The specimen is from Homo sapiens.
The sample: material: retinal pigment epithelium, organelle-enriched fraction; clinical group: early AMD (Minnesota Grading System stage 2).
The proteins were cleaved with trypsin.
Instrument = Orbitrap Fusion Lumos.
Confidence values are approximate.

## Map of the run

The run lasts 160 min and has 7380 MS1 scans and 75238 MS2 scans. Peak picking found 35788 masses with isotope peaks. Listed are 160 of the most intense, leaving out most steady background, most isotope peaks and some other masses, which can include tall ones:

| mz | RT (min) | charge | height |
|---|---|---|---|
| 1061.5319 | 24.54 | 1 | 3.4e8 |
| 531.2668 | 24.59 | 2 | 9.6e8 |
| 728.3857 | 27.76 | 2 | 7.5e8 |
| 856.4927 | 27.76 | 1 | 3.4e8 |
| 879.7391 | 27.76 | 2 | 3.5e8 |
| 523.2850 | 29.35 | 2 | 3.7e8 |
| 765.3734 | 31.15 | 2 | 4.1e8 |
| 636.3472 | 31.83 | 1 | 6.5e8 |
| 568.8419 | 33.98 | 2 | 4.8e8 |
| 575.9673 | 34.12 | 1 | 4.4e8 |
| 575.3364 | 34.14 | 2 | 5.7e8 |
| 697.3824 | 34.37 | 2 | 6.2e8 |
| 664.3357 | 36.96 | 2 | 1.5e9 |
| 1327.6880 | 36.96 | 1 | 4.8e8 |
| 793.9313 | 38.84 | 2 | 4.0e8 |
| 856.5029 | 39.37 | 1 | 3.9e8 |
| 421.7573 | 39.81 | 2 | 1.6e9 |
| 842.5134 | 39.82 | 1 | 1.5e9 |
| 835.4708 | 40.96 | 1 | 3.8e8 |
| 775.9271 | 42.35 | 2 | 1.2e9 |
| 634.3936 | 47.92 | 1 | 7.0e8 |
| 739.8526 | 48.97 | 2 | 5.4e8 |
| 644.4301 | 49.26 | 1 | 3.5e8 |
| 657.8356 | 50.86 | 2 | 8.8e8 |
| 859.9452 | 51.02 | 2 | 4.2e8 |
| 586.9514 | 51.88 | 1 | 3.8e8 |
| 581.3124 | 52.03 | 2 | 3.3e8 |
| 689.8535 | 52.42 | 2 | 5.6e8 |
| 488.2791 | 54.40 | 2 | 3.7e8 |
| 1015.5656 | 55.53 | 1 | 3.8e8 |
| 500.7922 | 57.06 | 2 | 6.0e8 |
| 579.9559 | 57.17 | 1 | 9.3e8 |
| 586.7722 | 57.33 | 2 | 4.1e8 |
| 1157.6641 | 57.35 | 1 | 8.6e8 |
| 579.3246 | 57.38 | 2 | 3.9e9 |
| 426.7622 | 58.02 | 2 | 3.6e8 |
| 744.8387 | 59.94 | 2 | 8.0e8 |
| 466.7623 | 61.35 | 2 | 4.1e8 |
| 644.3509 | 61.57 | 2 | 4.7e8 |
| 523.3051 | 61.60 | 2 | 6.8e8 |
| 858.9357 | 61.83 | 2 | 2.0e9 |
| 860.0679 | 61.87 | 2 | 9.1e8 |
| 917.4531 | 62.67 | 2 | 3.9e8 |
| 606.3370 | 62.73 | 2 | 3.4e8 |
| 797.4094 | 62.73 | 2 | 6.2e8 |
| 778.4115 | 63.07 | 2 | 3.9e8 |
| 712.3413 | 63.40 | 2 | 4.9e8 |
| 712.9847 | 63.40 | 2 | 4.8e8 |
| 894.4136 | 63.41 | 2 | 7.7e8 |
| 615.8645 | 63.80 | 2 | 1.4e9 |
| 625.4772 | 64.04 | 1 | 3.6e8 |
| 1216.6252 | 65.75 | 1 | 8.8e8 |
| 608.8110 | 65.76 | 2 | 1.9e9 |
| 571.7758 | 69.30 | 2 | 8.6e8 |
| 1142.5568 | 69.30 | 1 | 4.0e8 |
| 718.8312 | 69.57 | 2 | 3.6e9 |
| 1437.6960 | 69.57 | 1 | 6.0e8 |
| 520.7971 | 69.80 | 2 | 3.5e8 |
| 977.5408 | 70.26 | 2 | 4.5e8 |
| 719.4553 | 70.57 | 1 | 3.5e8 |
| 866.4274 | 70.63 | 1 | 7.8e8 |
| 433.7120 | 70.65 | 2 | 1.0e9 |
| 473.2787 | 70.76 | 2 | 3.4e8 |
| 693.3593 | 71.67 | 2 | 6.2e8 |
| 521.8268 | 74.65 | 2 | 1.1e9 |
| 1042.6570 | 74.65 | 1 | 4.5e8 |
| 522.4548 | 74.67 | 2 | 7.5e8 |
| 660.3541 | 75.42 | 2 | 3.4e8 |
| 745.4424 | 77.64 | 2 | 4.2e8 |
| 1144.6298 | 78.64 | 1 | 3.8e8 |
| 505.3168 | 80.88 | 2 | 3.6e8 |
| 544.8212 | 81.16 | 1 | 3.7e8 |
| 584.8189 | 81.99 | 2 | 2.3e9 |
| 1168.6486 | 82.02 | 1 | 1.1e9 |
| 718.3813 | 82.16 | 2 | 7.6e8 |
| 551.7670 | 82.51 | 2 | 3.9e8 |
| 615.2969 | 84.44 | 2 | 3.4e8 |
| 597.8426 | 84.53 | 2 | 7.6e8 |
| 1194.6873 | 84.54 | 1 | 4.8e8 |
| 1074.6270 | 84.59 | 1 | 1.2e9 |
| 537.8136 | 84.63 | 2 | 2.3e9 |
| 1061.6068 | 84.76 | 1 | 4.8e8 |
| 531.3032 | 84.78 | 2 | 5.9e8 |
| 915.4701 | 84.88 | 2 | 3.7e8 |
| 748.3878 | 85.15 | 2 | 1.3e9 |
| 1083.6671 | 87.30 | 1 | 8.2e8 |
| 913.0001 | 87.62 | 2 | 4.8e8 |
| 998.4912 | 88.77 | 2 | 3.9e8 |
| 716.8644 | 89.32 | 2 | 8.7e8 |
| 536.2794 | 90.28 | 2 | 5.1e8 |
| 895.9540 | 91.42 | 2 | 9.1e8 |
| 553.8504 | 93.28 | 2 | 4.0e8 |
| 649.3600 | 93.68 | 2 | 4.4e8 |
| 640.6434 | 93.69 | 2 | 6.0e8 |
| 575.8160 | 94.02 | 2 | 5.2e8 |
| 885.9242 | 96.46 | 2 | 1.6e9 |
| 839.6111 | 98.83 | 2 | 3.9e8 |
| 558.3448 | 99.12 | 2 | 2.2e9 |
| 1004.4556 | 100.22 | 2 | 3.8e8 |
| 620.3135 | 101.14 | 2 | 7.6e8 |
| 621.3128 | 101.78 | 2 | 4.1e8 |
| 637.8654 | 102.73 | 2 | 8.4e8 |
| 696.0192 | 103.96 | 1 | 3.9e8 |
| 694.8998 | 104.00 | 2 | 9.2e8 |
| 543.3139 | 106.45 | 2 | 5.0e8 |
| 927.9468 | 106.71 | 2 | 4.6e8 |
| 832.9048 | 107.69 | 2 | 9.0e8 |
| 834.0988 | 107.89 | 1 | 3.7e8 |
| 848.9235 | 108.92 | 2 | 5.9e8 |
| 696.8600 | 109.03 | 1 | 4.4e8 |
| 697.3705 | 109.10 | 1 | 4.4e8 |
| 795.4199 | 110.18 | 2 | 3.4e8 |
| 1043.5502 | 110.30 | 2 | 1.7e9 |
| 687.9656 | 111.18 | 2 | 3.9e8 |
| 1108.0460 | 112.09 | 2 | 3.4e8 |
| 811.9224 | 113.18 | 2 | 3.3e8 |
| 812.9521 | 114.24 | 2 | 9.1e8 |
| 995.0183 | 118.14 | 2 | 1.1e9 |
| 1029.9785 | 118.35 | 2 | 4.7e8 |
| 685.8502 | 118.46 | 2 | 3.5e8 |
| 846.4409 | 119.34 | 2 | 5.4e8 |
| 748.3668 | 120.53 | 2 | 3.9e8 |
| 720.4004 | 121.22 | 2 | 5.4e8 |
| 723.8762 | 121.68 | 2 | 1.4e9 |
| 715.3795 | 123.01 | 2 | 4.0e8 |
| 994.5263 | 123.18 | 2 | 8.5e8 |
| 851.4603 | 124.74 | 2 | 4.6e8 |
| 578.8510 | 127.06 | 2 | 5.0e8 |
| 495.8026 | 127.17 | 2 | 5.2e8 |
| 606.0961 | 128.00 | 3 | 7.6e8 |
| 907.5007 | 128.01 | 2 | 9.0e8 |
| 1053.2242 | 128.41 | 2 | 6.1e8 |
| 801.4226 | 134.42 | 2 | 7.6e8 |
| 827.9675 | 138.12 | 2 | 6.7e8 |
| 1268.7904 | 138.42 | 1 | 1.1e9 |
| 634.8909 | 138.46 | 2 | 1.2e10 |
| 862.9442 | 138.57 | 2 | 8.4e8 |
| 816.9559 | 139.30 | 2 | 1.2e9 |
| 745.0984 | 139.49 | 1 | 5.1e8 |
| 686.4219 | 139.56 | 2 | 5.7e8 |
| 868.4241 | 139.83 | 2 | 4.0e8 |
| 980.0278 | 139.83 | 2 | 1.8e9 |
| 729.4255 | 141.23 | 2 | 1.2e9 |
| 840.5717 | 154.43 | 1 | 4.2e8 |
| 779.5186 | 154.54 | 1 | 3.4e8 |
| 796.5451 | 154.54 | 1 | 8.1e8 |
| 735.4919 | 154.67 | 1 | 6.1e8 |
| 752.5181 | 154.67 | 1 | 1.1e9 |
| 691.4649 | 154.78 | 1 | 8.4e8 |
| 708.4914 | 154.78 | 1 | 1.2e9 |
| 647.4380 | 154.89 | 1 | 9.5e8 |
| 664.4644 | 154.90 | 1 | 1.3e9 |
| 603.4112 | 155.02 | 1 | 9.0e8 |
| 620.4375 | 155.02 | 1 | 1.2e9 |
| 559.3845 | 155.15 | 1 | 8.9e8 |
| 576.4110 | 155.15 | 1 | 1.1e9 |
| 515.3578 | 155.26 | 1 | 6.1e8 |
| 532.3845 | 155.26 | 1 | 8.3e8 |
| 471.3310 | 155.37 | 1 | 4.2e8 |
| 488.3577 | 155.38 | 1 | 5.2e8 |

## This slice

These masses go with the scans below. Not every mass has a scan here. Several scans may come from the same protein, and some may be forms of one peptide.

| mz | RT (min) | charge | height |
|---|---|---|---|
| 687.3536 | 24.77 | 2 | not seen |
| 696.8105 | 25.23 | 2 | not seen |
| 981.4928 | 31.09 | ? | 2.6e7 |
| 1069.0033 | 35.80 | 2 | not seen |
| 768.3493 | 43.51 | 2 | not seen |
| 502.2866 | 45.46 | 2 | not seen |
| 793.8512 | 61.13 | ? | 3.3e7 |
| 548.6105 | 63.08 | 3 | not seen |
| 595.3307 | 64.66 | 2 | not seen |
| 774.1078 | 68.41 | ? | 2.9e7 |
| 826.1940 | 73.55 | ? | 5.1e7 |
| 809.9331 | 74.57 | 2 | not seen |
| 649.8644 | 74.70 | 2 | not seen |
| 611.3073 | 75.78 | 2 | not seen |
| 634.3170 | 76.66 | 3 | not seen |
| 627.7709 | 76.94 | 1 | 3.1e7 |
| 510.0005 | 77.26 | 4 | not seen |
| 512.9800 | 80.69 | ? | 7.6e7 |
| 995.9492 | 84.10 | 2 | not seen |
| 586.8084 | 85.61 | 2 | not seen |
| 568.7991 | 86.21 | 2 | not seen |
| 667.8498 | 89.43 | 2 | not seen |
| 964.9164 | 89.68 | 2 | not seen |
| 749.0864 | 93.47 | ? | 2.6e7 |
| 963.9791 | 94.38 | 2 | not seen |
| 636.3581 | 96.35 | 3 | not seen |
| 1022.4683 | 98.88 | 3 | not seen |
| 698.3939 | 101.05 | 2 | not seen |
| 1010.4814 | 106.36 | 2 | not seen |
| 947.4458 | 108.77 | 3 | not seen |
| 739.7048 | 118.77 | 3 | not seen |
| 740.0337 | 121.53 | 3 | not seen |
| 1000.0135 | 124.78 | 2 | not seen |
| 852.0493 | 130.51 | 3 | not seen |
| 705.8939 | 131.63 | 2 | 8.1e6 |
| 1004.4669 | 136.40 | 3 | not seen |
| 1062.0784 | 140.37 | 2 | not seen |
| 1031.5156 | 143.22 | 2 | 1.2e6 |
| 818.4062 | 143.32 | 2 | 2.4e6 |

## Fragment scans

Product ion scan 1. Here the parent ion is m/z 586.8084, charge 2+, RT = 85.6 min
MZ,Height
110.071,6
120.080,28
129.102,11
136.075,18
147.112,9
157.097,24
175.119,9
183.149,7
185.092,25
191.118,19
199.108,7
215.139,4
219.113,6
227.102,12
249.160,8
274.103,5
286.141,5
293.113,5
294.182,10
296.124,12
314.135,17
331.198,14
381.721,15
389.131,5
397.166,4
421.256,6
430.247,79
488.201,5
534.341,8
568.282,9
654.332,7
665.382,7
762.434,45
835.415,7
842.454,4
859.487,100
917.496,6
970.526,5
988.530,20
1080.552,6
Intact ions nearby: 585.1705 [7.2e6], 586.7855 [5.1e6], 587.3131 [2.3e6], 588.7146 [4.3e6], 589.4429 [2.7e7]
Assignment: SPEPPMLFVR, firm, 99%
Source protein: GPI ethanolamine phosphate transferase 3, catalytic subunit (PIGO, Q8TEQ8)
Identified fragments: 175.12 y(1) | 421.26 y(3) | 534.34 y(4) | 665.38 y(5) | 762.43 y(6) | 381.72 y(6)^2+ | 859.49 y(7) | 430.25 y(7)^2+ | 988.53 y(8) | 185.09 b(2) | 314.14 b(3) | 842.45 y(7)-NH3 | 970.53 y(8)-H2O | 296.12 b(3)-H2O | 157.10 a(2) | 286.14 a(3) | 199.11 PE-CO internal | 227.10 PE internal | 120.08 immonium F

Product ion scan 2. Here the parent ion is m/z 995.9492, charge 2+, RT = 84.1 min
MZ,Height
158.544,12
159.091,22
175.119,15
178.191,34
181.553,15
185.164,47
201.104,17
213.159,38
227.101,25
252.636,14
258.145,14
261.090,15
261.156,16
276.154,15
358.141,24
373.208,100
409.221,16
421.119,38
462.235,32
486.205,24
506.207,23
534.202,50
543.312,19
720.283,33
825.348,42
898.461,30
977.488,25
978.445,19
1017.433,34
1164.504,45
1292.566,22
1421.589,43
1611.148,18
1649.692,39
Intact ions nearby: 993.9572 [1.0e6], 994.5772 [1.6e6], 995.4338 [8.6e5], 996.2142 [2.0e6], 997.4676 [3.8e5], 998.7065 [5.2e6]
Assignment: IVEPMEQFDDEDGLPEK, firm, 99%
Source protein: Paraspeckle component 1 (PSPC1, Q8WXF1)
Identified fragments: 276.15 y(2) | 373.21 y(3) | 543.31 y(5) | 1017.43 y(9) | 1164.50 y(10) | 1292.57 y(11) | 1421.59 y(12) | 1649.69 y(14) | 825.35 y(14)^2+ | 213.16 b(2) | 258.15 y(2)-H2O | 185.16 a(2) | 227.10 EP internal | 261.09 ME internal | 358.14 EPM internal

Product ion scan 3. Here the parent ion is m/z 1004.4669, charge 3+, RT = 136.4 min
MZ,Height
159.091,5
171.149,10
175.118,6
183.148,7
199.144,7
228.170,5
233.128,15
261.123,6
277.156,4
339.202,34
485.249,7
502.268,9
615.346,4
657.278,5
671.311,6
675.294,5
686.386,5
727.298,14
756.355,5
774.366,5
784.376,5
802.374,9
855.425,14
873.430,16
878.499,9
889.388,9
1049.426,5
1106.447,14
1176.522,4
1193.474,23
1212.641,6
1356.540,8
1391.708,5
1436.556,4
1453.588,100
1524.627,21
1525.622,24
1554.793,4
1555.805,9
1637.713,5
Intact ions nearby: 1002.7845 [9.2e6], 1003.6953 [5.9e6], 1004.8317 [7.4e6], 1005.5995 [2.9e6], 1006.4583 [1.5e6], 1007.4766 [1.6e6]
Assignment: VVSATASDAAPLQYLAPYSGC[Carbamidomethyl]SMGEYFR, good, 90%
Source protein: ATP synthase F(1) complex subunit alpha, mitochondrial (ATP5F1A, P25705)
Identified fragments: 175.12 y(1) | 485.25 y(3) | 671.31 y(5) | 889.39 y(7) | 1049.43 y(8) | 1106.45 y(9) | 1193.47 y(10) | 1356.54 y(11) | 1453.59 y(12) | 727.30 y(12)^2+ | 1524.63 y(13) | 1637.71 y(14) | 199.14 b(2) | 873.43 b(10) | 1436.56 y(12)-NH3 | 339.20 b(4)-H2O | 784.38 b(9)-H2O | 855.43 b(10)-H2O | 171.15 a(2) | 233.13 PY-CO internal | 261.12 PY internal | 277.16 YL internal | 502.27 PLQY internal | 615.35 PLQYL internal | 686.39 PLQYLA internal | 1525.62 y(13) M+1

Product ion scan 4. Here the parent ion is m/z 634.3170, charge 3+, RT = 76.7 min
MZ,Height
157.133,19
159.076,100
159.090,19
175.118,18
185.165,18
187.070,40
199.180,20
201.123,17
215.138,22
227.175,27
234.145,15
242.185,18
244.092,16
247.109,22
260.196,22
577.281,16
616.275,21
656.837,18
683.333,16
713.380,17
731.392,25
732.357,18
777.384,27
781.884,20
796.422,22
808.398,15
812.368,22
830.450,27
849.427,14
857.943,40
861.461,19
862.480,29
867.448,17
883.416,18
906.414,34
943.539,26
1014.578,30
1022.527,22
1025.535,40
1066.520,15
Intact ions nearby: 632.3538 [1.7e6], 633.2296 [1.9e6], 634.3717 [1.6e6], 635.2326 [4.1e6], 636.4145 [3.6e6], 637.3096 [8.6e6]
Assignment: DAGSNFASHAIVEDNLIK, good, 90%
Source protein: GPI ethanolamine phosphate transferase 3, catalytic subunit (PIGO, Q8TEQ8)
Identified fragments: 260.20 y(2) | 731.39 y(6) | 830.45 y(7) | 943.54 y(8) | 1014.58 y(9) | 857.94 y(16)^2+ | 187.07 b(2) | 244.09 b(3) | 242.19 y(2)-H2O | 713.38 y(6)-H2O | 849.43 y(16)-NH3^2+ | 812.37 b(16)-H2O^2+ | 159.08 a(2)

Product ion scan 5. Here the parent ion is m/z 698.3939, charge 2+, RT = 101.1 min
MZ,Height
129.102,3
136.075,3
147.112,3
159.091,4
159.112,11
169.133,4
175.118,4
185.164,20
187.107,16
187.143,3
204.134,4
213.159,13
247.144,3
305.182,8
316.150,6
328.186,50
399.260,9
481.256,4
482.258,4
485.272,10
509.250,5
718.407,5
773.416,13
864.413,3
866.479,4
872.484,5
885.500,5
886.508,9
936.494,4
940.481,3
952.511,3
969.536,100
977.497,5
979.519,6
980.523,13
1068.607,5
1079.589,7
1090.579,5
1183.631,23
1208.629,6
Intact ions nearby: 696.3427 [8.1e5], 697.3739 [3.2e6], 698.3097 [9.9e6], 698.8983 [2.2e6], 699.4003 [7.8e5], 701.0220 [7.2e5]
Assignment: IVDVPVGEELLGR, firm, 99%
Source protein: ATP synthase F(1) complex subunit alpha, mitochondrial (ATP5F1A, P25705)
Identified fragments: 175.12 y(1) | 773.42 y(7) | 872.48 y(8) | 969.54 y(9) | 485.27 y(9)^2+ | 1068.61 y(10) | 1183.63 y(11) | 213.16 b(2) | 328.19 b(3) | 952.51 y(9)-NH3 | 185.16 a(2)

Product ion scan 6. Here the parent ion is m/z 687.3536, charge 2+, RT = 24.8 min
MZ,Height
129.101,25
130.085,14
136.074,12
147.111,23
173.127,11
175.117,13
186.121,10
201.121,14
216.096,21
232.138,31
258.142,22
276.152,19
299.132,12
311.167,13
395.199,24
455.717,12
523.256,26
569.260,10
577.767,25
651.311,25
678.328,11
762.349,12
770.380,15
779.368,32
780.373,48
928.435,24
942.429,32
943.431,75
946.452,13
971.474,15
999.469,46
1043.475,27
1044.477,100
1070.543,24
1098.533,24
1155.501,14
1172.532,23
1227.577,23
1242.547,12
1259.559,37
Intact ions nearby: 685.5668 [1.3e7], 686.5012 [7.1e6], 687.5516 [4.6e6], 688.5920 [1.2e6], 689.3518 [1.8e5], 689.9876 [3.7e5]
Assignment: RDEQQISAAVEK, good, 90%
Source protein: Hydroxysteroid dehydrogenase-like protein 2 (HSDL2, Q6YN16)
Identified fragments: 147.11 y(1) | 276.15 y(2) | 770.38 b(6) | 928.44 b(8) | 999.47 b(9) | 1098.53 b(10) | 1227.58 b(11) | 129.10 y(1)-H2O | 130.09 y(1)-NH3 | 258.14 y(2)-H2O | 455.72 b(8)-H2O^2+ | 971.47 a(9) | 1070.54 a(10) | 678.33 parent-H2O^2+

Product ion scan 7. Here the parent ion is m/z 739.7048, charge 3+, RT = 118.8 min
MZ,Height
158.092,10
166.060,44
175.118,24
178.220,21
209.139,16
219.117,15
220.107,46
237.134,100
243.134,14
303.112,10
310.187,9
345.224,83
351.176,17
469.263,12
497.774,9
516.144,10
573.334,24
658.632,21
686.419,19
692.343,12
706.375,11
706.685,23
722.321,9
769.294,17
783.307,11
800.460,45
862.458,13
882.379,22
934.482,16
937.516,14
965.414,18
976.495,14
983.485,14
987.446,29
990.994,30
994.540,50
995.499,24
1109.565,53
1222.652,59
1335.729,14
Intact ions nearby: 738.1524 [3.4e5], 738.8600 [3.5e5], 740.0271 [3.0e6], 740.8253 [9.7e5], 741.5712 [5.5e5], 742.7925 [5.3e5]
Assignment: VHNGMDDLILDGHNILDGLR, firm, 99%
Source protein: Golgi SNAP receptor complex member 2 (GOSR2, O14653)
Identified fragments: 175.12 y(1) | 345.22 y(3) | 573.33 y(5) | 686.42 y(6) | 800.46 y(7) | 937.52 y(8) | 469.26 y(8)^2+ | 994.54 y(9) | 497.77 y(9)^2+ | 1109.57 y(10) | 1222.65 y(11) | 1335.73 y(12) | 990.99 y(18)^2+ | 706.69 y(19)^3+ | 237.13 b(2) | 351.18 b(3) | 769.29 b(7) | 882.38 b(8) | 158.09 y(1)-NH3 | 209.14 a(2) | 303.11 NGM internal

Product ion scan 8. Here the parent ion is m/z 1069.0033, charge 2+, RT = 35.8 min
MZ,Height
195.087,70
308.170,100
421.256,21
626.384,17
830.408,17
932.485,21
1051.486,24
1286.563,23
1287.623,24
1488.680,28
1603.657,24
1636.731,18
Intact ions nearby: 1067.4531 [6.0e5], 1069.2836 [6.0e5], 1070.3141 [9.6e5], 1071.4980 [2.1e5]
Assignment: GHLLLDSDERPSPEEEEGK, good, 90%
Source protein: ATP-binding cassette sub-family C member 5 (ABCC5, O15440)
Identified fragments: 1286.56 y(11) | 1603.66 y(14) | 195.09 b(2) | 308.17 b(3) | 421.26 b(4)

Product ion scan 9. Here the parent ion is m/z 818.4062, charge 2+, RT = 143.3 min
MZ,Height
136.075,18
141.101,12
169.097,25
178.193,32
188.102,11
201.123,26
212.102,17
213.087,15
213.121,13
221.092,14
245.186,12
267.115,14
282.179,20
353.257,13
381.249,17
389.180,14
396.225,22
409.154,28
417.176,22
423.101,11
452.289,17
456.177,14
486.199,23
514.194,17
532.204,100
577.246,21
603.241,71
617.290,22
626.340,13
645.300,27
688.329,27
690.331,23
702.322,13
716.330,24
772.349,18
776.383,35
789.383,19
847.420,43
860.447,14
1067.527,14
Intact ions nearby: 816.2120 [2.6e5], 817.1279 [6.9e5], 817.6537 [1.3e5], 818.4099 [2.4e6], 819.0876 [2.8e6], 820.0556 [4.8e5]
Assignment: YMNPAIVAPDGFDII, good, 90%
Source protein: Ras GTPase-activating-like protein IQGAP2 (IQGAP2, Q13576)
Identified fragments: 245.19 y(2) | 776.38 y(7) | 847.42 y(8) | 409.15 b(3) | 577.25 b(5) | 690.33 b(6) | 267.12 a(2) | 282.18 PAI internal | 381.25 PAIV internal | 396.23 NPAI internal | 417.18 PDGF internal | 452.29 PAIVA internal | 532.20 PDGFD internal | 136.08 immonium Y

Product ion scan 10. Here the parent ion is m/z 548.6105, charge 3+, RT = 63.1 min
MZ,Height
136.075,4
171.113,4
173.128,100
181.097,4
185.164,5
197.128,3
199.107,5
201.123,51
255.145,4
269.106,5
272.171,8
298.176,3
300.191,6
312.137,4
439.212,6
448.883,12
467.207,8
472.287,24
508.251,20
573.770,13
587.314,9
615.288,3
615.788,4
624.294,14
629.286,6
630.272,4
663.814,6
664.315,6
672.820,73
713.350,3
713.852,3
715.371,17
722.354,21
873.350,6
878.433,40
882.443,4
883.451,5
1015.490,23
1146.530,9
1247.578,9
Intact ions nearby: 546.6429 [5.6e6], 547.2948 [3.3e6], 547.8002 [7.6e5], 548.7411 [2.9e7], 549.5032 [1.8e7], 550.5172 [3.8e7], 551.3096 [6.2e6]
Assignment: SIVPTMHYQDSLPR, firm, 99%
Source protein: Carnitine O-palmitoyltransferase 2, mitochondrial (CPT2, P23786)
Identified fragments: 272.17 y(2) | 472.29 y(4) | 587.31 y(5) | 715.37 y(6) | 878.43 y(7) | 1015.49 y(8) | 508.25 y(8)^2+ | 1146.53 y(9) | 573.77 y(9)^2+ | 1247.58 y(10) | 624.29 y(10)^2+ | 672.82 y(11)^2+ | 448.88 y(11)^3+ | 722.35 y(12)^2+ | 201.12 b(2) | 300.19 b(3) | 255.15 y(2)-NH3 | 615.29 y(10)-H2O^2+ | 663.81 y(11)-H2O^2+ | 713.35 y(12)-H2O^2+ | 173.13 a(2) | 171.11 PT-CO internal | 181.10 PT-H2O internal | 197.13 VP internal | 199.11 PT internal | 269.11 MH internal | 298.18 VPT internal | 467.21 PTMH internal | 630.27 PTMHY internal | 136.08 immonium Y | 615.79 y(10)-H2O^2+ M+1 | 664.32 y(11)-H2O^2+ M+1 | 713.85 y(12)-H2O^2+ M+1

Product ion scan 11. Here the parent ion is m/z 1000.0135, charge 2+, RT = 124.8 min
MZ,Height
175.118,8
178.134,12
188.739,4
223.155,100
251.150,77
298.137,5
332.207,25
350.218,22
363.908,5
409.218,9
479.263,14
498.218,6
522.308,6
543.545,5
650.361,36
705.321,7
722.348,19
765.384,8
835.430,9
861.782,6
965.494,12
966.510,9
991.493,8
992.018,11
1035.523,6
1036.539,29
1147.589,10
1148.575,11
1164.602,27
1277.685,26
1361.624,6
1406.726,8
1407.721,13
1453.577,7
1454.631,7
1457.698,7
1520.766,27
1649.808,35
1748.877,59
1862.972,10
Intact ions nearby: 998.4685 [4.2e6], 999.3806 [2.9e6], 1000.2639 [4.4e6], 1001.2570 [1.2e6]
Assignment: HIVENEIQASIDQIFSR, firm, 99%
Source protein: Golgi SNAP receptor complex member 2 (GOSR2, O14653)
Identified fragments: 175.12 y(1) | 409.22 y(3) | 522.31 y(4) | 650.36 y(5) | 765.38 y(6) | 965.49 y(8) | 1036.54 y(9) | 1164.60 y(10) | 1277.69 y(11) | 1406.73 y(12) | 1520.77 y(13) | 1649.81 y(14) | 1748.88 y(15) | 251.15 b(2) | 350.22 b(3) | 479.26 b(4) | 722.35 b(6) | 835.43 b(7) | 332.21 b(3)-H2O | 705.32 b(6)-NH3 | 223.16 a(2) | 991.49 parent-NH3^2+ | 1407.72 y(12) M+1

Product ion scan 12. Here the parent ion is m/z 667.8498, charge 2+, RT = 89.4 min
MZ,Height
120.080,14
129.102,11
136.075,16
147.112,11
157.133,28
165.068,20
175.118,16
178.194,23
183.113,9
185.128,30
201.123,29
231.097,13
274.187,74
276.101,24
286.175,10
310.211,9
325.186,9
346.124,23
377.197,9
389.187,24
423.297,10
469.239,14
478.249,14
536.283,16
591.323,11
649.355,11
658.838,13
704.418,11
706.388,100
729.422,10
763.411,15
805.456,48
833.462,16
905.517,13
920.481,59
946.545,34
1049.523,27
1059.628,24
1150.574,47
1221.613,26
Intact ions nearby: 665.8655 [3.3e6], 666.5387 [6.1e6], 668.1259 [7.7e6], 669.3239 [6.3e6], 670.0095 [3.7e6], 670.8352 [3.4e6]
Assignment: IATEDVGIFDVR, firm, 99%
Source protein: Ras GTPase-activating-like protein IQGAP2 (IQGAP2, Q13576)
Identified fragments: 175.12 y(1) | 274.19 y(2) | 536.28 y(4) | 706.39 y(6) | 805.46 y(7) | 920.48 y(8) | 1049.52 y(9) | 1150.57 y(10) | 1221.61 y(11) | 185.13 b(2) | 286.18 b(3) | 157.13 a(2) | 658.84 parent-H2O^2+ | 231.10 TE internal | 346.12 TED internal | 120.08 immonium F

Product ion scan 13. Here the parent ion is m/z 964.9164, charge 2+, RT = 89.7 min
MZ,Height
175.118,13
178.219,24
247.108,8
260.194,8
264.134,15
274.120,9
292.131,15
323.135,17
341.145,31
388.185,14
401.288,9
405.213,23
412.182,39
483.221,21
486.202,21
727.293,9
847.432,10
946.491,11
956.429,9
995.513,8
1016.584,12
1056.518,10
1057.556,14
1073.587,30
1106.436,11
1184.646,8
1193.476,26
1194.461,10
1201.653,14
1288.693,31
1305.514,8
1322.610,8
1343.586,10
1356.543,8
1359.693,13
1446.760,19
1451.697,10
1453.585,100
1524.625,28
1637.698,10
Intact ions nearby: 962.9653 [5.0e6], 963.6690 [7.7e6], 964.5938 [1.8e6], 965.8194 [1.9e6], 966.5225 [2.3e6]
Compared with scan 3, this peptide measures about 1082.56 Da lighter. Shared peaks include that scan's y(1), y(9), y(10), y(11), y(12), y(12)^2+, y(13) and y(14).
Assignment: QYLAPYSGC[Carbamidomethyl]SMGEYFR, good, 90%
Source protein: ATP synthase F(1) complex subunit alpha, mitochondrial (ATP5F1A, P25705)
Identified fragments: 175.12 y(1) | 1106.44 y(9) | 1193.48 y(10) | 1356.54 y(11) | 1453.59 y(12) | 727.29 y(12)^2+ | 1524.63 y(13) | 1637.70 y(14) | 292.13 b(2) | 405.21 b(3) | 274.12 b(2)-H2O | 388.19 b(3)-NH3 | 264.13 a(2)

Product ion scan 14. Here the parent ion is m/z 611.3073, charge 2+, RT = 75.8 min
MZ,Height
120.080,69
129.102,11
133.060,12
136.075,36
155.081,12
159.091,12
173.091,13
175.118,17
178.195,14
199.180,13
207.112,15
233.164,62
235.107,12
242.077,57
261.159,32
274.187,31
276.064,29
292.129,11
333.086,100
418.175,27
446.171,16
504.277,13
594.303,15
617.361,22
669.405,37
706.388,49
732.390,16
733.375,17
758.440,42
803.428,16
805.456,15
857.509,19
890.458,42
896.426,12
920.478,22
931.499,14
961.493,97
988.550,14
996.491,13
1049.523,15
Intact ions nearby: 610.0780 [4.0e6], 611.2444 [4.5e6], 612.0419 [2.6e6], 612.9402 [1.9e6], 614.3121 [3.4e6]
Compared with scan 12, this peptide measures about 113.08 Da lighter. Shared peaks include scan 12's y(1), y(2), y(6), y(7), y(8) and y(9). Shifted by that mass: that scan's b(3) to 173.09 (b(2) here).
Assignment: ATEDVGIFDVR, firm, 99%
Source protein: Ras GTPase-activating-like protein IQGAP2 (IQGAP2, Q13576)
Identified fragments: 175.12 y(1) | 274.19 y(2) | 706.39 y(6) | 805.46 y(7) | 920.48 y(8) | 1049.52 y(9) | 173.09 b(2) | 155.08 b(2)-H2O | 120.08 immonium F

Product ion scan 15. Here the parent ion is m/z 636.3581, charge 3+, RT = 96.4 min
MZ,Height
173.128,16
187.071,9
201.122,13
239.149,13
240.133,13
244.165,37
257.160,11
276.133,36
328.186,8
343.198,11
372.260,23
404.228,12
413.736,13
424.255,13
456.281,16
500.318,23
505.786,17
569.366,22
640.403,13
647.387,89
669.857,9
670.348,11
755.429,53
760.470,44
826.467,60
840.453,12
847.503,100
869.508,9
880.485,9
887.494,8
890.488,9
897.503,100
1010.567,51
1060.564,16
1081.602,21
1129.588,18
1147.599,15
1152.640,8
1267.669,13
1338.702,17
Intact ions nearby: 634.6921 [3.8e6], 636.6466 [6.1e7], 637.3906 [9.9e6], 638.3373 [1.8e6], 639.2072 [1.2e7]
Assignment: KVDIIADAAYSIFQKPK, firm, 99%
Source protein: Hydroxysteroid dehydrogenase-like protein 2 (HSDL2, Q6YN16)
Identified fragments: 244.17 y(2) | 372.26 y(3) | 500.32 y(4) | 647.39 y(5) | 760.47 y(6) | 847.50 y(7) | 424.26 y(7)^2+ | 1010.57 y(8) | 505.79 y(8)^2+ | 1081.60 y(9) | 1152.64 y(10) | 1267.67 y(11) | 1338.70 y(12) | 669.86 y(12)^2+ | 840.45 y(15)^2+ | 343.20 b(3) | 456.28 b(4) | 569.37 b(5) | 640.40 b(6) | 755.43 b(7) | 826.47 b(8) | 413.74 b(8)^2+ | 897.50 b(9) | 1060.56 b(10) | 1147.60 b(11) | 880.49 b(9)-NH3 | 1129.59 b(11)-H2O | 869.51 a(9) | 173.13 SI-CO internal | 187.07 AD internal | 201.12 SI internal | 257.16 QK internal | 276.13 FQ internal | 328.19 VDI internal | 404.23 FQK internal

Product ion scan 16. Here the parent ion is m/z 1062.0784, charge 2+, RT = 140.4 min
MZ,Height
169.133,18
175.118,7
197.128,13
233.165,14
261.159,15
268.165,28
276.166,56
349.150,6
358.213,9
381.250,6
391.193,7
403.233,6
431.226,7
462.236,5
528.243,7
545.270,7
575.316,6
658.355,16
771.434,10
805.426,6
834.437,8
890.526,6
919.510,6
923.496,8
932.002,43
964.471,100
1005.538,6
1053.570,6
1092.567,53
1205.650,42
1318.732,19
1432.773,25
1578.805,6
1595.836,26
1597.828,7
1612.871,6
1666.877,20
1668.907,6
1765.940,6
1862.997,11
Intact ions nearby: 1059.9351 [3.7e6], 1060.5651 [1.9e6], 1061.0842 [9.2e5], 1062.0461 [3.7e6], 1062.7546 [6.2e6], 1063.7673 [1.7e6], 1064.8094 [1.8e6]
Assignment: LFPVAYNLIKPFLSEDTR, firm, 99%
Source protein: SEC14-like protein 2 (SEC14L2, O76054)
Identified fragments: 175.12 y(1) | 276.17 y(2) | 391.19 y(3) | 964.47 y(8) | 1092.57 y(9) | 1205.65 y(10) | 1318.73 y(11) | 1432.77 y(12) | 1595.84 y(13) | 1666.88 y(14) | 1765.94 y(15) | 1863.00 y(16) | 932.00 y(16)^2+ | 1005.54 y(17)^2+ | 261.16 b(2) | 358.21 b(3) | 805.43 b(7) | 1578.81 y(13)-NH3 | 923.50 y(16)-NH3^2+ | 233.17 a(2) | 1053.57 parent-NH3^2+ | 169.13 PV-CO internal | 197.13 PV internal | 268.17 PVA internal | 349.15 AYN internal | 431.23 PVAY internal | 462.24 AYNL internal | 545.27 PVAYN internal | 658.36 PVAYNL internal

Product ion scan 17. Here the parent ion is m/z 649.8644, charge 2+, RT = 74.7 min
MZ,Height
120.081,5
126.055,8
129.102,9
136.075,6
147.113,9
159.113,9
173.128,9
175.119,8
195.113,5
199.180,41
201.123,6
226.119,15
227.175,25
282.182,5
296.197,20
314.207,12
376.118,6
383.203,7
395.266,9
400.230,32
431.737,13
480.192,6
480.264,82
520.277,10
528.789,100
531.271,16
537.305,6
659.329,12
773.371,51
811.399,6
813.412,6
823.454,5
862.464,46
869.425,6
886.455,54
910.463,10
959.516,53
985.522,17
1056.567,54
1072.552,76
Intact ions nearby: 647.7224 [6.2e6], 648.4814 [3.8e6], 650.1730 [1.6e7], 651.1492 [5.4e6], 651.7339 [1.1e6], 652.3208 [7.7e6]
Assignment: LLSVLNQMPQR, firm, 99%
Source protein: Neurobeachin (NBEA, Q8NFP9)
Identified fragments: 175.12 y(1) | 400.23 y(3) | 531.27 y(4) | 659.33 y(5) | 773.37 y(6) | 886.46 y(7) | 985.52 y(8) | 1072.55 y(9) | 227.18 b(2) | 314.21 b(3) | 383.20 y(3)-NH3 | 869.43 y(7)-NH3 | 296.20 b(3)-H2O | 395.27 b(4)-H2O | 199.18 a(2) | 173.13 LS-CO internal | 201.12 LS internal | 226.12 PQ internal

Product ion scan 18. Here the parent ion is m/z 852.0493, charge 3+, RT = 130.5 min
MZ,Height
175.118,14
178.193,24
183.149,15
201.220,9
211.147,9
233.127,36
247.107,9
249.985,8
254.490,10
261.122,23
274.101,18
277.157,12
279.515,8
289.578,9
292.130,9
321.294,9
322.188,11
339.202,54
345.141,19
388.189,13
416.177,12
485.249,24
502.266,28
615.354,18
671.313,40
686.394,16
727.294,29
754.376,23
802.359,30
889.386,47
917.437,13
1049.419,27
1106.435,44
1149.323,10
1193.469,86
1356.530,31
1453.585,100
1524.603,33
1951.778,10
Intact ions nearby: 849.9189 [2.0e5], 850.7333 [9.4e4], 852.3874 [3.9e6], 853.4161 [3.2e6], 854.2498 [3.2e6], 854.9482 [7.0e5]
Against scan 3, this peptide measures about 457.25 Da lighter. Recurring here: that scan's y(7), y(8), y(9), y(10), y(11), y(12), y(12)^2+ and y(13). Shifted by that mass: that scan's b(10) to 416.18 (b(5) here).
Assignment: ASDAAPLQYLAPYSGC[Carbamidomethyl]SMGEYFR, firm, 99%
Source protein: ATP synthase F(1) complex subunit alpha, mitochondrial (ATP5F1A, P25705)
Identified fragments: 175.12 y(1) | 322.19 y(2) | 485.25 y(3) | 671.31 y(5) | 802.36 y(6) | 889.39 y(7) | 1049.42 y(8) | 1106.44 y(9) | 1193.47 y(10) | 1356.53 y(11) | 1453.59 y(12) | 727.29 y(12)^2+ | 1524.60 y(13) | 274.10 b(3) | 345.14 b(4) | 416.18 b(5) | 754.38 b(8) | 917.44 b(9) | 233.13 PY-CO internal | 261.12 PY internal | 292.13 QY internal | 339.20 PLQ internal | 502.27 PLQY internal

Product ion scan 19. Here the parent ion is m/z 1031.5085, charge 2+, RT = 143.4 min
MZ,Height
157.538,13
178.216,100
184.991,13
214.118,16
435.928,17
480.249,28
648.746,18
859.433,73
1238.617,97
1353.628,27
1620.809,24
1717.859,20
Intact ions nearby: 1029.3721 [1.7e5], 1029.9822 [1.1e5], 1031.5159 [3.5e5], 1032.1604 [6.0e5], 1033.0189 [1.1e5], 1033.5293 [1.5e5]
Assignment: VNMPPAVDPAEFFVLMER, good, 90%
Source protein: Small ribosomal subunit protein mS26 (MRPS26, Q9BYN8)
Identified fragments: 1238.62 y(10) | 1620.81 y(14) | 1717.86 y(15) | 859.43 y(15)^2+ | 214.12 b(2)

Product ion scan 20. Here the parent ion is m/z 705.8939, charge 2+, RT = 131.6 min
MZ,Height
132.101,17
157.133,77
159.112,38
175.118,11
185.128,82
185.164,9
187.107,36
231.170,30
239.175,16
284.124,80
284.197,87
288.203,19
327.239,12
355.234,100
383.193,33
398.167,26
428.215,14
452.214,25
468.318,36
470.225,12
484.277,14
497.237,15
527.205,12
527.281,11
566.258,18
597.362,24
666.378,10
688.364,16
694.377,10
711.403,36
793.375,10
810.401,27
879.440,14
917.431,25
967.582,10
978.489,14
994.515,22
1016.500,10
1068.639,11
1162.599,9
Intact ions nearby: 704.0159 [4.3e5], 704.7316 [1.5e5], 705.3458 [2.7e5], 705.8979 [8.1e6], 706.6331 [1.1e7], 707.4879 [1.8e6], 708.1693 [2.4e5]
Assignment: AIVAIENPADVSVI, firm, 99%
Source protein: Small ribosomal subunit protein uS2 (RPSA, P08865) (or a close relative)
Identified fragments: 132.10 y(1) | 231.17 y(2) | 185.13 b(2) | 284.20 b(3) | 355.23 b(4) | 468.32 b(5) | 597.36 b(6) | 711.40 b(7) | 994.52 b(10) | 694.38 b(7)-NH3 | 1162.60 b(12)-H2O | 157.13 a(2) | 327.24 a(4) | 159.11 VS-CO internal | 187.11 VS internal | 284.12 PAD internal | 383.19 PADV internal | 398.17 NPAD internal | 428.22 AIEN internal | 470.23 PADVS internal

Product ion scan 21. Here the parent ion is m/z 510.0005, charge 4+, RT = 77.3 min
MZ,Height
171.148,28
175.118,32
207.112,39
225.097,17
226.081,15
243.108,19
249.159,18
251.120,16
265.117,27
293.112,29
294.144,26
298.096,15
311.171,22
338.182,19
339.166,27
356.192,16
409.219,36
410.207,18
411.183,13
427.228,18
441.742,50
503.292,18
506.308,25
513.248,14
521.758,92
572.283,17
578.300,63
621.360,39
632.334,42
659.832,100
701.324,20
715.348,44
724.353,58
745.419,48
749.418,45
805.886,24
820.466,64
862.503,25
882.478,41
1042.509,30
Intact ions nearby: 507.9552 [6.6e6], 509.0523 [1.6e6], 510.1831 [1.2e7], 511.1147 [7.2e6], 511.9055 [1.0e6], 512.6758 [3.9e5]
Assignment: QNIAYEYLC[Carbamidomethyl]HLEEAKR, firm, 99%
Source protein: Ras GTPase-activating-like protein IQGAP2 (IQGAP2, Q13576)
Identified fragments: 175.12 y(1) | 503.29 y(4) | 632.33 y(5) | 745.42 y(6) | 882.48 y(7) | 441.74 y(7)^2+ | 1042.51 y(8) | 521.76 y(8)^2+ | 578.30 y(9)^2+ | 659.83 y(10)^2+ | 724.35 y(11)^2+ | 805.89 y(12)^2+ | 243.11 b(2) | 356.19 b(3) | 427.23 b(4) | 513.25 y(8)-NH3^2+ | 715.35 y(11)-H2O^2+ | 225.10 b(2)-H2O | 226.08 b(2)-NH3 | 338.18 b(3)-H2O | 339.17 b(3)-NH3 | 409.22 b(4)-H2O | 572.28 b(5)-H2O | 701.32 b(6)-H2O | 265.12 YE-CO internal | 293.11 YE internal | 298.10 C[Carbamidomethyl]H internal | 411.18 LC[Carbamidomethyl]H internal

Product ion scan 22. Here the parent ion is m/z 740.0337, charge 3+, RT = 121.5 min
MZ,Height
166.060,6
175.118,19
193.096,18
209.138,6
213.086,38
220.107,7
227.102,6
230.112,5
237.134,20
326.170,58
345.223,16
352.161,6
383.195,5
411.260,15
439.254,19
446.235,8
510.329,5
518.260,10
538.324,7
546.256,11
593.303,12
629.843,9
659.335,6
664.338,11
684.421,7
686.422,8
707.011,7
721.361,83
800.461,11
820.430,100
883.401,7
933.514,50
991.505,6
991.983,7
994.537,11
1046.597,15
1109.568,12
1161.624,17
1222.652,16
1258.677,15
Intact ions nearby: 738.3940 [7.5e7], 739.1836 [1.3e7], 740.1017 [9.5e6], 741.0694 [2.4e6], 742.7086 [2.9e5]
Against scan 7, the neutral mass is about 0.99 Da heavier. Recurring here: that scan's b(2), y(1), y(3), y(6), y(7), y(9), y(10) and y(11). Shifted by that mass, divided by the ion's charge: that scan's b(3) to 352.16, y(19)^3+ to 707.01.
Assignment: VHN[Deamidated]GMDDLILDGHNILDGLR, good, 90%
Source protein: Golgi SNAP receptor complex member 2 (GOSR2, O14653)
Identified fragments: 175.12 y(1) | 345.22 y(3) | 686.42 y(6) | 800.46 y(7) | 994.54 y(9) | 1109.57 y(10) | 1222.65 y(11) | 707.01 y(19)^3+ | 237.13 b(2) | 352.16 b(3) | 546.26 b(10)-H2O^2+ | 209.14 a(2)

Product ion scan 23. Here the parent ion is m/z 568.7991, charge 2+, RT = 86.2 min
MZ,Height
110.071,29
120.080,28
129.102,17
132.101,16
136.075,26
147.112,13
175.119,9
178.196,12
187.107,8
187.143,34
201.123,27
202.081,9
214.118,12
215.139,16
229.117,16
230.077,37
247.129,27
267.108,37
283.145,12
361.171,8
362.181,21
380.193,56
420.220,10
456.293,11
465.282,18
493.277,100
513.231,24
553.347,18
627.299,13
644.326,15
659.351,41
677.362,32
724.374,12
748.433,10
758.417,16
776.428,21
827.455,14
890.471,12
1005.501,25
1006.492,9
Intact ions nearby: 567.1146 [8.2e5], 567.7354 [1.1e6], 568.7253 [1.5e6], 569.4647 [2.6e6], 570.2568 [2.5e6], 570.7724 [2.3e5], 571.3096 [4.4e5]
Assignment: HELLPSVNDI, firm, 99%
Source protein: Serum paraoxonase/arylesterase 2 (PON2, Q15165)
Identified fragments: 132.10 y(1) | 247.13 y(2) | 361.17 y(3) | 644.33 y(6) | 267.11 b(2) | 380.19 b(3) | 493.28 b(4) | 677.36 b(6) | 776.43 b(7) | 890.47 b(8) | 1005.50 b(9) | 229.12 y(2)-H2O | 627.30 y(6)-NH3 | 362.18 b(3)-H2O | 659.35 b(6)-H2O | 758.42 b(7)-H2O | 465.28 a(4) | 748.43 a(7) | 187.11 SV internal | 202.08 ND-CO internal | 214.12 VN internal | 230.08 ND internal | 513.23 PSVND internal | 110.07 immonium H

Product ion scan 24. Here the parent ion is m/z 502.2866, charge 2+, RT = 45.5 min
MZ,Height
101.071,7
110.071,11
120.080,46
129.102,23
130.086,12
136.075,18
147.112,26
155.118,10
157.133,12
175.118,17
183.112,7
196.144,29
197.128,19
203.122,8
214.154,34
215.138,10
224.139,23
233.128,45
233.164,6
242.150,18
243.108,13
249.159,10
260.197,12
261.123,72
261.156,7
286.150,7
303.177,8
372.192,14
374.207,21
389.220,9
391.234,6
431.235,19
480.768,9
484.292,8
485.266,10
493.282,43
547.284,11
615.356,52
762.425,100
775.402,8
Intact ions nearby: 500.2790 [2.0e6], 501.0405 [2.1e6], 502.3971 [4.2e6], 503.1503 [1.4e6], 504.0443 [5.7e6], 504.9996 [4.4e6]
Assignment: QLFLAQQR, firm, 99%
Source protein: GPI ethanolamine phosphate transferase 3, catalytic subunit (PIGO, Q8TEQ8)
Identified fragments: 175.12 y(1) | 303.18 y(2) | 431.24 y(3) | 615.36 y(5) | 762.43 y(6) | 242.15 b(2) | 389.22 b(3) | 286.15 y(2)-NH3 | 224.14 b(2)-H2O | 372.19 b(3)-NH3 | 484.29 b(4)-H2O | 101.07 a(1) | 214.15 a(2) | 493.28 parent-H2O^2+ | 120.08 immonium F

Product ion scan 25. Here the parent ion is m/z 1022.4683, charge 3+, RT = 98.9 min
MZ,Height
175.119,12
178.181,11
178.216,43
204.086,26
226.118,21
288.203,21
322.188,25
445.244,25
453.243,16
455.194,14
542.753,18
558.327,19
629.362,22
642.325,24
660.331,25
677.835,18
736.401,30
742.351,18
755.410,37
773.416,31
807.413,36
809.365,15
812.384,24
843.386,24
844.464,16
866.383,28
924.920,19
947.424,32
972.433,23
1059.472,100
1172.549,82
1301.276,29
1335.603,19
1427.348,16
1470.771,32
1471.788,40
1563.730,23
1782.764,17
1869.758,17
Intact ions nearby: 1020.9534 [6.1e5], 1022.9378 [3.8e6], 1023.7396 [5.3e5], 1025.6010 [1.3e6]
Assignment: KLFEGENEHLSSMNNYLSETYQEFR, good, 90%
Source protein: Ras GTPase-activating-like protein IQGAP2 (IQGAP2, Q13576)
Identified fragments: 175.12 y(1) | 322.19 y(2) | 226.12 y(3)^2+ | 742.35 y(5) | 843.39 y(6) | 972.43 y(7) | 1059.47 y(8) | 1172.55 y(9) | 1335.60 y(10) | 1563.73 y(12) | 542.75 b(9)^2+ | 947.42 b(16)^2+

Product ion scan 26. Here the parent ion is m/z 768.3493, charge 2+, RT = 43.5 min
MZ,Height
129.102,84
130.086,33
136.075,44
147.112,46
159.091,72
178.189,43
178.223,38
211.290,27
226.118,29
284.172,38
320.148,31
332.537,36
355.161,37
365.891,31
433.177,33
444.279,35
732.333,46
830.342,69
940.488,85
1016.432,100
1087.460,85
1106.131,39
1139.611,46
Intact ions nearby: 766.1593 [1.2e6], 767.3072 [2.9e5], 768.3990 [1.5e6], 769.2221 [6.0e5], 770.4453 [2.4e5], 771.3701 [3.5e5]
Assignment: not identified

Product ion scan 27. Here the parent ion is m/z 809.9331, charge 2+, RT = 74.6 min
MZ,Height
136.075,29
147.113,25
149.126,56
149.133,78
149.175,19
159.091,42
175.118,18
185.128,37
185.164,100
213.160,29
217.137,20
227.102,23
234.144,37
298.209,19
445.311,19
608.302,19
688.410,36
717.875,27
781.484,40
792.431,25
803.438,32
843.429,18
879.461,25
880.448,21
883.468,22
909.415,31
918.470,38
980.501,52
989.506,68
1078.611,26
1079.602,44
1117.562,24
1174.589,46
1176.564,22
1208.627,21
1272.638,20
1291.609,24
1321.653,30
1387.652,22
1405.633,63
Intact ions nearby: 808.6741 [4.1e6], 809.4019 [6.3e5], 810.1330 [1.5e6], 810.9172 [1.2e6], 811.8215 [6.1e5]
Assignment: ALLFGHTASITC[Carbamidomethyl]LSK, firm, 99%
Source protein: WD repeat-containing protein 7 (WDR7, Q9Y4E6)
Identified fragments: 147.11 y(1) | 234.14 y(2) | 608.30 y(5) | 879.46 y(8) | 980.50 y(9) | 1117.56 y(10) | 1174.59 y(11) | 1321.65 y(12) | 717.88 y(13)^2+ | 185.13 b(2) | 298.21 b(3) | 1272.64 b(12)

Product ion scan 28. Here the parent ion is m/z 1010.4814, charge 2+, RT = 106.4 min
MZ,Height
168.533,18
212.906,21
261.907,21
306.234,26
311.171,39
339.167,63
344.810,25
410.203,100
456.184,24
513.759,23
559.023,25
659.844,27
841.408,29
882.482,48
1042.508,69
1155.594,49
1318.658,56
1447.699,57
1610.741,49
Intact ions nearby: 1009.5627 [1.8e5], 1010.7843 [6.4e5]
Against scan 21, this peptide measures about 17.02 Da lighter. The peaks in common include that scan's y(7) and y(8). Moved by the same mass: scan 21's b(3) to 339.17, b(4) to 410.20.
Assignment: [Gln->pyro-Glu]-QNIAYEYLC[Carbamidomethyl]HLEEAKR, good, 90%
Source protein: Ras GTPase-activating-like protein IQGAP2 (IQGAP2, Q13576)
Identified fragments: 882.48 y(7) | 1042.51 y(8) | 1155.59 y(9) | 1318.66 y(10) | 1447.70 y(11) | 841.41 y(13)^2+ | 339.17 b(3) | 410.20 b(4) | 311.17 a(3)

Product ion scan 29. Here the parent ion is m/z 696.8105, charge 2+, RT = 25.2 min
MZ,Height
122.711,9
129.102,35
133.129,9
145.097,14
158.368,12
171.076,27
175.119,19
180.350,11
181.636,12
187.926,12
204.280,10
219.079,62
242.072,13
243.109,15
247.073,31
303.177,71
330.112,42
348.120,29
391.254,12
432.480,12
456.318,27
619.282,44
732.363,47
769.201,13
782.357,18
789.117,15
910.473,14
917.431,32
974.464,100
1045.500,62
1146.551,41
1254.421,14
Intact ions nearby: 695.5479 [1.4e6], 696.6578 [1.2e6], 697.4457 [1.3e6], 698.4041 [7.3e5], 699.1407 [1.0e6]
Assignment: DMTAGGQINSDQR, firm, 99%
Source protein: Ras GTPase-activating-like protein IQGAP2 (IQGAP2, Q13576)
Identified fragments: 175.12 y(1) | 303.18 y(2) | 619.28 y(5) | 732.36 y(6) | 917.43 y(8) | 974.46 y(9) | 1045.50 y(10) | 1146.55 y(11) | 247.07 b(2) | 348.12 b(3) | 330.11 b(3)-H2O | 219.08 a(2) | 243.11 GGQ internal

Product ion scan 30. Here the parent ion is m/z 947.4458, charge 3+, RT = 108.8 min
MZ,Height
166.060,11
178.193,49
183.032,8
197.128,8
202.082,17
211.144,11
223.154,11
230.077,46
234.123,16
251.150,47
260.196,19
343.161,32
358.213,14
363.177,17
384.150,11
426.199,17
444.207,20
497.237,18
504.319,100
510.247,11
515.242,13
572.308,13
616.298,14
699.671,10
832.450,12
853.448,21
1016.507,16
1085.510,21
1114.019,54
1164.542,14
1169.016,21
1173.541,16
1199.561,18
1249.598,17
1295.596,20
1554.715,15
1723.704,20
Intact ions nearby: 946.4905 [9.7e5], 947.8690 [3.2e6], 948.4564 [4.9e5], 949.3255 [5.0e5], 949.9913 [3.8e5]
Assignment: NDITAVGPAHFYATNDHYFSDPFLK, good, 90%
Source protein: Serum paraoxonase/arylesterase 2 (PON2, Q15165)
Identified fragments: 260.20 y(2) | 504.32 y(4) | 853.45 y(7) | 1016.51 y(8) | 1554.72 y(13) | 1085.51 y(18)^2+ | 1114.02 y(19)^2+ | 1249.60 y(22)^2+ | 230.08 b(2) | 343.16 b(3) | 444.21 b(4) | 515.24 b(5) | 1169.02 b(21)^2+ | 426.20 b(4)-H2O | 497.24 b(5)-H2O | 202.08 a(2) | 358.21 PFL internal | 363.18 GPAH internal

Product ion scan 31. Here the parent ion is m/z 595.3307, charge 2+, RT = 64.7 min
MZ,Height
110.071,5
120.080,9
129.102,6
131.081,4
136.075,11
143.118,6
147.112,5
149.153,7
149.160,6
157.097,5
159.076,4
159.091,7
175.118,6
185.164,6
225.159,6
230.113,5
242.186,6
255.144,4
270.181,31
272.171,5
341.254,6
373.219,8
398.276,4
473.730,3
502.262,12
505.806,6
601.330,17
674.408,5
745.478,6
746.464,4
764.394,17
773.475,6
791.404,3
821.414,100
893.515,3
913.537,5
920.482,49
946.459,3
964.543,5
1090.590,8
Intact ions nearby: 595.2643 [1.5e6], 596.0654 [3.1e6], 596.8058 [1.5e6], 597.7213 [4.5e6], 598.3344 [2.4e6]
Assignment: VGIVGYVETPR, firm, 99%
Source protein: Large ribosomal subunit protein uL3 (RPL3, P39023)
Identified fragments: 175.12 y(1) | 272.17 y(2) | 373.22 y(3) | 502.26 y(4) | 601.33 y(5) | 764.39 y(6) | 821.41 y(7) | 920.48 y(8) | 1090.59 y(10) | 157.10 b(2) | 270.18 b(3) | 255.14 y(2)-NH3 | 129.10 a(2) | 242.19 a(3) | 136.08 immonium Y

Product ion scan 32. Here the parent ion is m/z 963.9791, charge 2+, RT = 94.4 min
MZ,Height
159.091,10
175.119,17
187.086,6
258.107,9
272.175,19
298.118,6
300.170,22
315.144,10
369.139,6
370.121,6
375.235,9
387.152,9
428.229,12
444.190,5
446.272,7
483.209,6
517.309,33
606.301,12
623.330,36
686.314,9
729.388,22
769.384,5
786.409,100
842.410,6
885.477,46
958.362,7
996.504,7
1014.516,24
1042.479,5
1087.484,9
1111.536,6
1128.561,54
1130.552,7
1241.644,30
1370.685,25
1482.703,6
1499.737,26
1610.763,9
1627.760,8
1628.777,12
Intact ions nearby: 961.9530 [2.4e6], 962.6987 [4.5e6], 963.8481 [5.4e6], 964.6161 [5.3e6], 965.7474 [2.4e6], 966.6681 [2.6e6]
Assignment: LWQEELNEVGPDAASLR, firm, 99%
Source protein: ATP-binding cassette sub-family C member 5 (ABCC5, O15440)
Identified fragments: 175.12 y(1) | 375.24 y(3) | 446.27 y(4) | 517.31 y(5) | 729.39 y(7) | 786.41 y(8) | 885.48 y(9) | 1014.52 y(10) | 1128.56 y(11) | 1241.64 y(12) | 1370.69 y(13) | 1499.74 y(14) | 300.17 b(2) | 428.23 b(3) | 686.31 b(5) | 1042.48 b(8) | 769.38 y(8)-NH3 | 996.50 y(10)-H2O | 1111.54 y(11)-NH3 | 1482.70 y(14)-NH3 | 1610.76 y(15)-NH3 | 272.18 a(2) | 258.11 QE internal | 315.14 WQ internal | 369.14 QEE-H2O internal | 387.15 QEE internal | 444.19 WQE internal | 159.09 immonium W

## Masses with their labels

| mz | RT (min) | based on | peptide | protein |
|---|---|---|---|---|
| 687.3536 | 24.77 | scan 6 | RDEQQISAAVEK | HSDL2 |
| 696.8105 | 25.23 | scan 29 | DMTAGGQINSDQR | IQGAP2 |
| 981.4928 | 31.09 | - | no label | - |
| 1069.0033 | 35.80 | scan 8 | GHLLLDSDERPSPEEEEGK | ABCC5 |
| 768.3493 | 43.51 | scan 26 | no label | - |
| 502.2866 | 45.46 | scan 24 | QLFLAQQR | PIGO |
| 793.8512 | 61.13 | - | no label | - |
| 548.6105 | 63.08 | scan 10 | SIVPTMHYQDSLPR | CPT2 |
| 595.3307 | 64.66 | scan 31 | VGIVGYVETPR | RPL3 |
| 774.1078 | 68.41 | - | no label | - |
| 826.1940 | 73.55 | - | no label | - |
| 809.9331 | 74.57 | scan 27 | ALLFGHTASITC[Carbamidomethyl]LSK | WDR7 |
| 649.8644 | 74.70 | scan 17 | LLSVLNQMPQR | NBEA |
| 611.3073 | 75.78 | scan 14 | ATEDVGIFDVR | IQGAP2 |
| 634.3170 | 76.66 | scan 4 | DAGSNFASHAIVEDNLIK | PIGO |
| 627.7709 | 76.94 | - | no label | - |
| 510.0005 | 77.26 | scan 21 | QNIAYEYLC[Carbamidomethyl]HLEEAKR | IQGAP2 |
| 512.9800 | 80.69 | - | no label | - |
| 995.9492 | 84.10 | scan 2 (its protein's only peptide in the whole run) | IVEPMEQFDDEDGLPEK | PSPC1 (rests on one peptide) |
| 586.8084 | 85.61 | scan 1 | SPEPPMLFVR | PIGO |
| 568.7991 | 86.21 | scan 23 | HELLPSVNDI | PON2 |
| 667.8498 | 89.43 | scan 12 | IATEDVGIFDVR | IQGAP2 |
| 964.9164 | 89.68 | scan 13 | QYLAPYSGC[Carbamidomethyl]SMGEYFR | ATP5F1A |
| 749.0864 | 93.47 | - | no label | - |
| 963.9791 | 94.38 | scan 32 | LWQEELNEVGPDAASLR | ABCC5 |
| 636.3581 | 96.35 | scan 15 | KVDIIADAAYSIFQKPK | HSDL2 |
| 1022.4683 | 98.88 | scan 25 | KLFEGENEHLSSMNNYLSETYQEFR | IQGAP2 |
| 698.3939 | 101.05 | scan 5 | IVDVPVGEELLGR | ATP5F1A |
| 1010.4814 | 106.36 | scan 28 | [Gln->pyro-Glu]-QNIAYEYLC[Carbamidomethyl]HLEEAKR | IQGAP2 |
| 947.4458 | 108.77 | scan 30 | NDITAVGPAHFYATNDHYFSDPFLK | PON2 |
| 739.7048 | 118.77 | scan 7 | VHNGMDDLILDGHNILDGLR | GOSR2 |
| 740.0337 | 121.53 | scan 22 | VHN[Deamidated]GMDDLILDGHNILDGLR | GOSR2 |
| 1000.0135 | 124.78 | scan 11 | HIVENEIQASIDQIFSR | GOSR2 |
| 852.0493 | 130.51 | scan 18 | ASDAAPLQYLAPYSGC[Carbamidomethyl]SMGEYFR | ATP5F1A |
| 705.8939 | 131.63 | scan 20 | AIVAIENPADVSVI | RPSA (or a close relative) |
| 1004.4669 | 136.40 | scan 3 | VVSATASDAAPLQYLAPYSGC[Carbamidomethyl]SMGEYFR | ATP5F1A |
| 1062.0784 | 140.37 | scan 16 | LFPVAYNLIKPFLSEDTR | SEC14L2 |
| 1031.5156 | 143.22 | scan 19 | VNMPPAVDPAEFFVLMER | MRPS26 |
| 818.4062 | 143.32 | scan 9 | YMNPAIVAPDGFDII | IQGAP2 |

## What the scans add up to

- Scans 1, 4 and 24: 3 peptides of GPI ethanolamine phosphate transferase 3, catalytic subunit (PIGO, Q8TEQ8). These scans cover residues 148-165, 696-705 and 1082-1089 of its 1089 residues.
- Scans 3, 5, 13 and 18: 4 peptides of ATP synthase F(1) complex subunit alpha, mitochondrial (ATP5F1A, P25705). These scans cover residues 137-149 and 274-301 of its 553 residues.
- Scans 6 and 15: 2 peptides of Hydroxysteroid dehydrogenase-like protein 2 (HSDL2, Q6YN16). These scans cover residues 76-87 and 220-236 of its 418 residues.
- Scans 7, 11 and 22: 2 peptides of Golgi SNAP receptor complex member 2 (GOSR2, O14653). These scans cover residues 31-47 and 133-152 of its 212 residues.
- Scans 8 and 32: 2 peptides of ATP-binding cassette sub-family C member 5 (ABCC5, O15440). These scans cover residues 152-168 and 547-565 of its 1437 residues.
- Scans 9, 12, 14, 21, 25, 28 and 29: 6 peptides of Ras GTPase-activating-like protein IQGAP2 (IQGAP2, Q13576). These scans cover residues 34-49, 1108-1135, 1152-1176 and 1511-1522 of its 1575 residues.
- Scans 23 and 30: 2 peptides of Serum paraoxonase/arylesterase 2 (PON2, Q15165). These scans cover residues 160-191 of its 354 residues.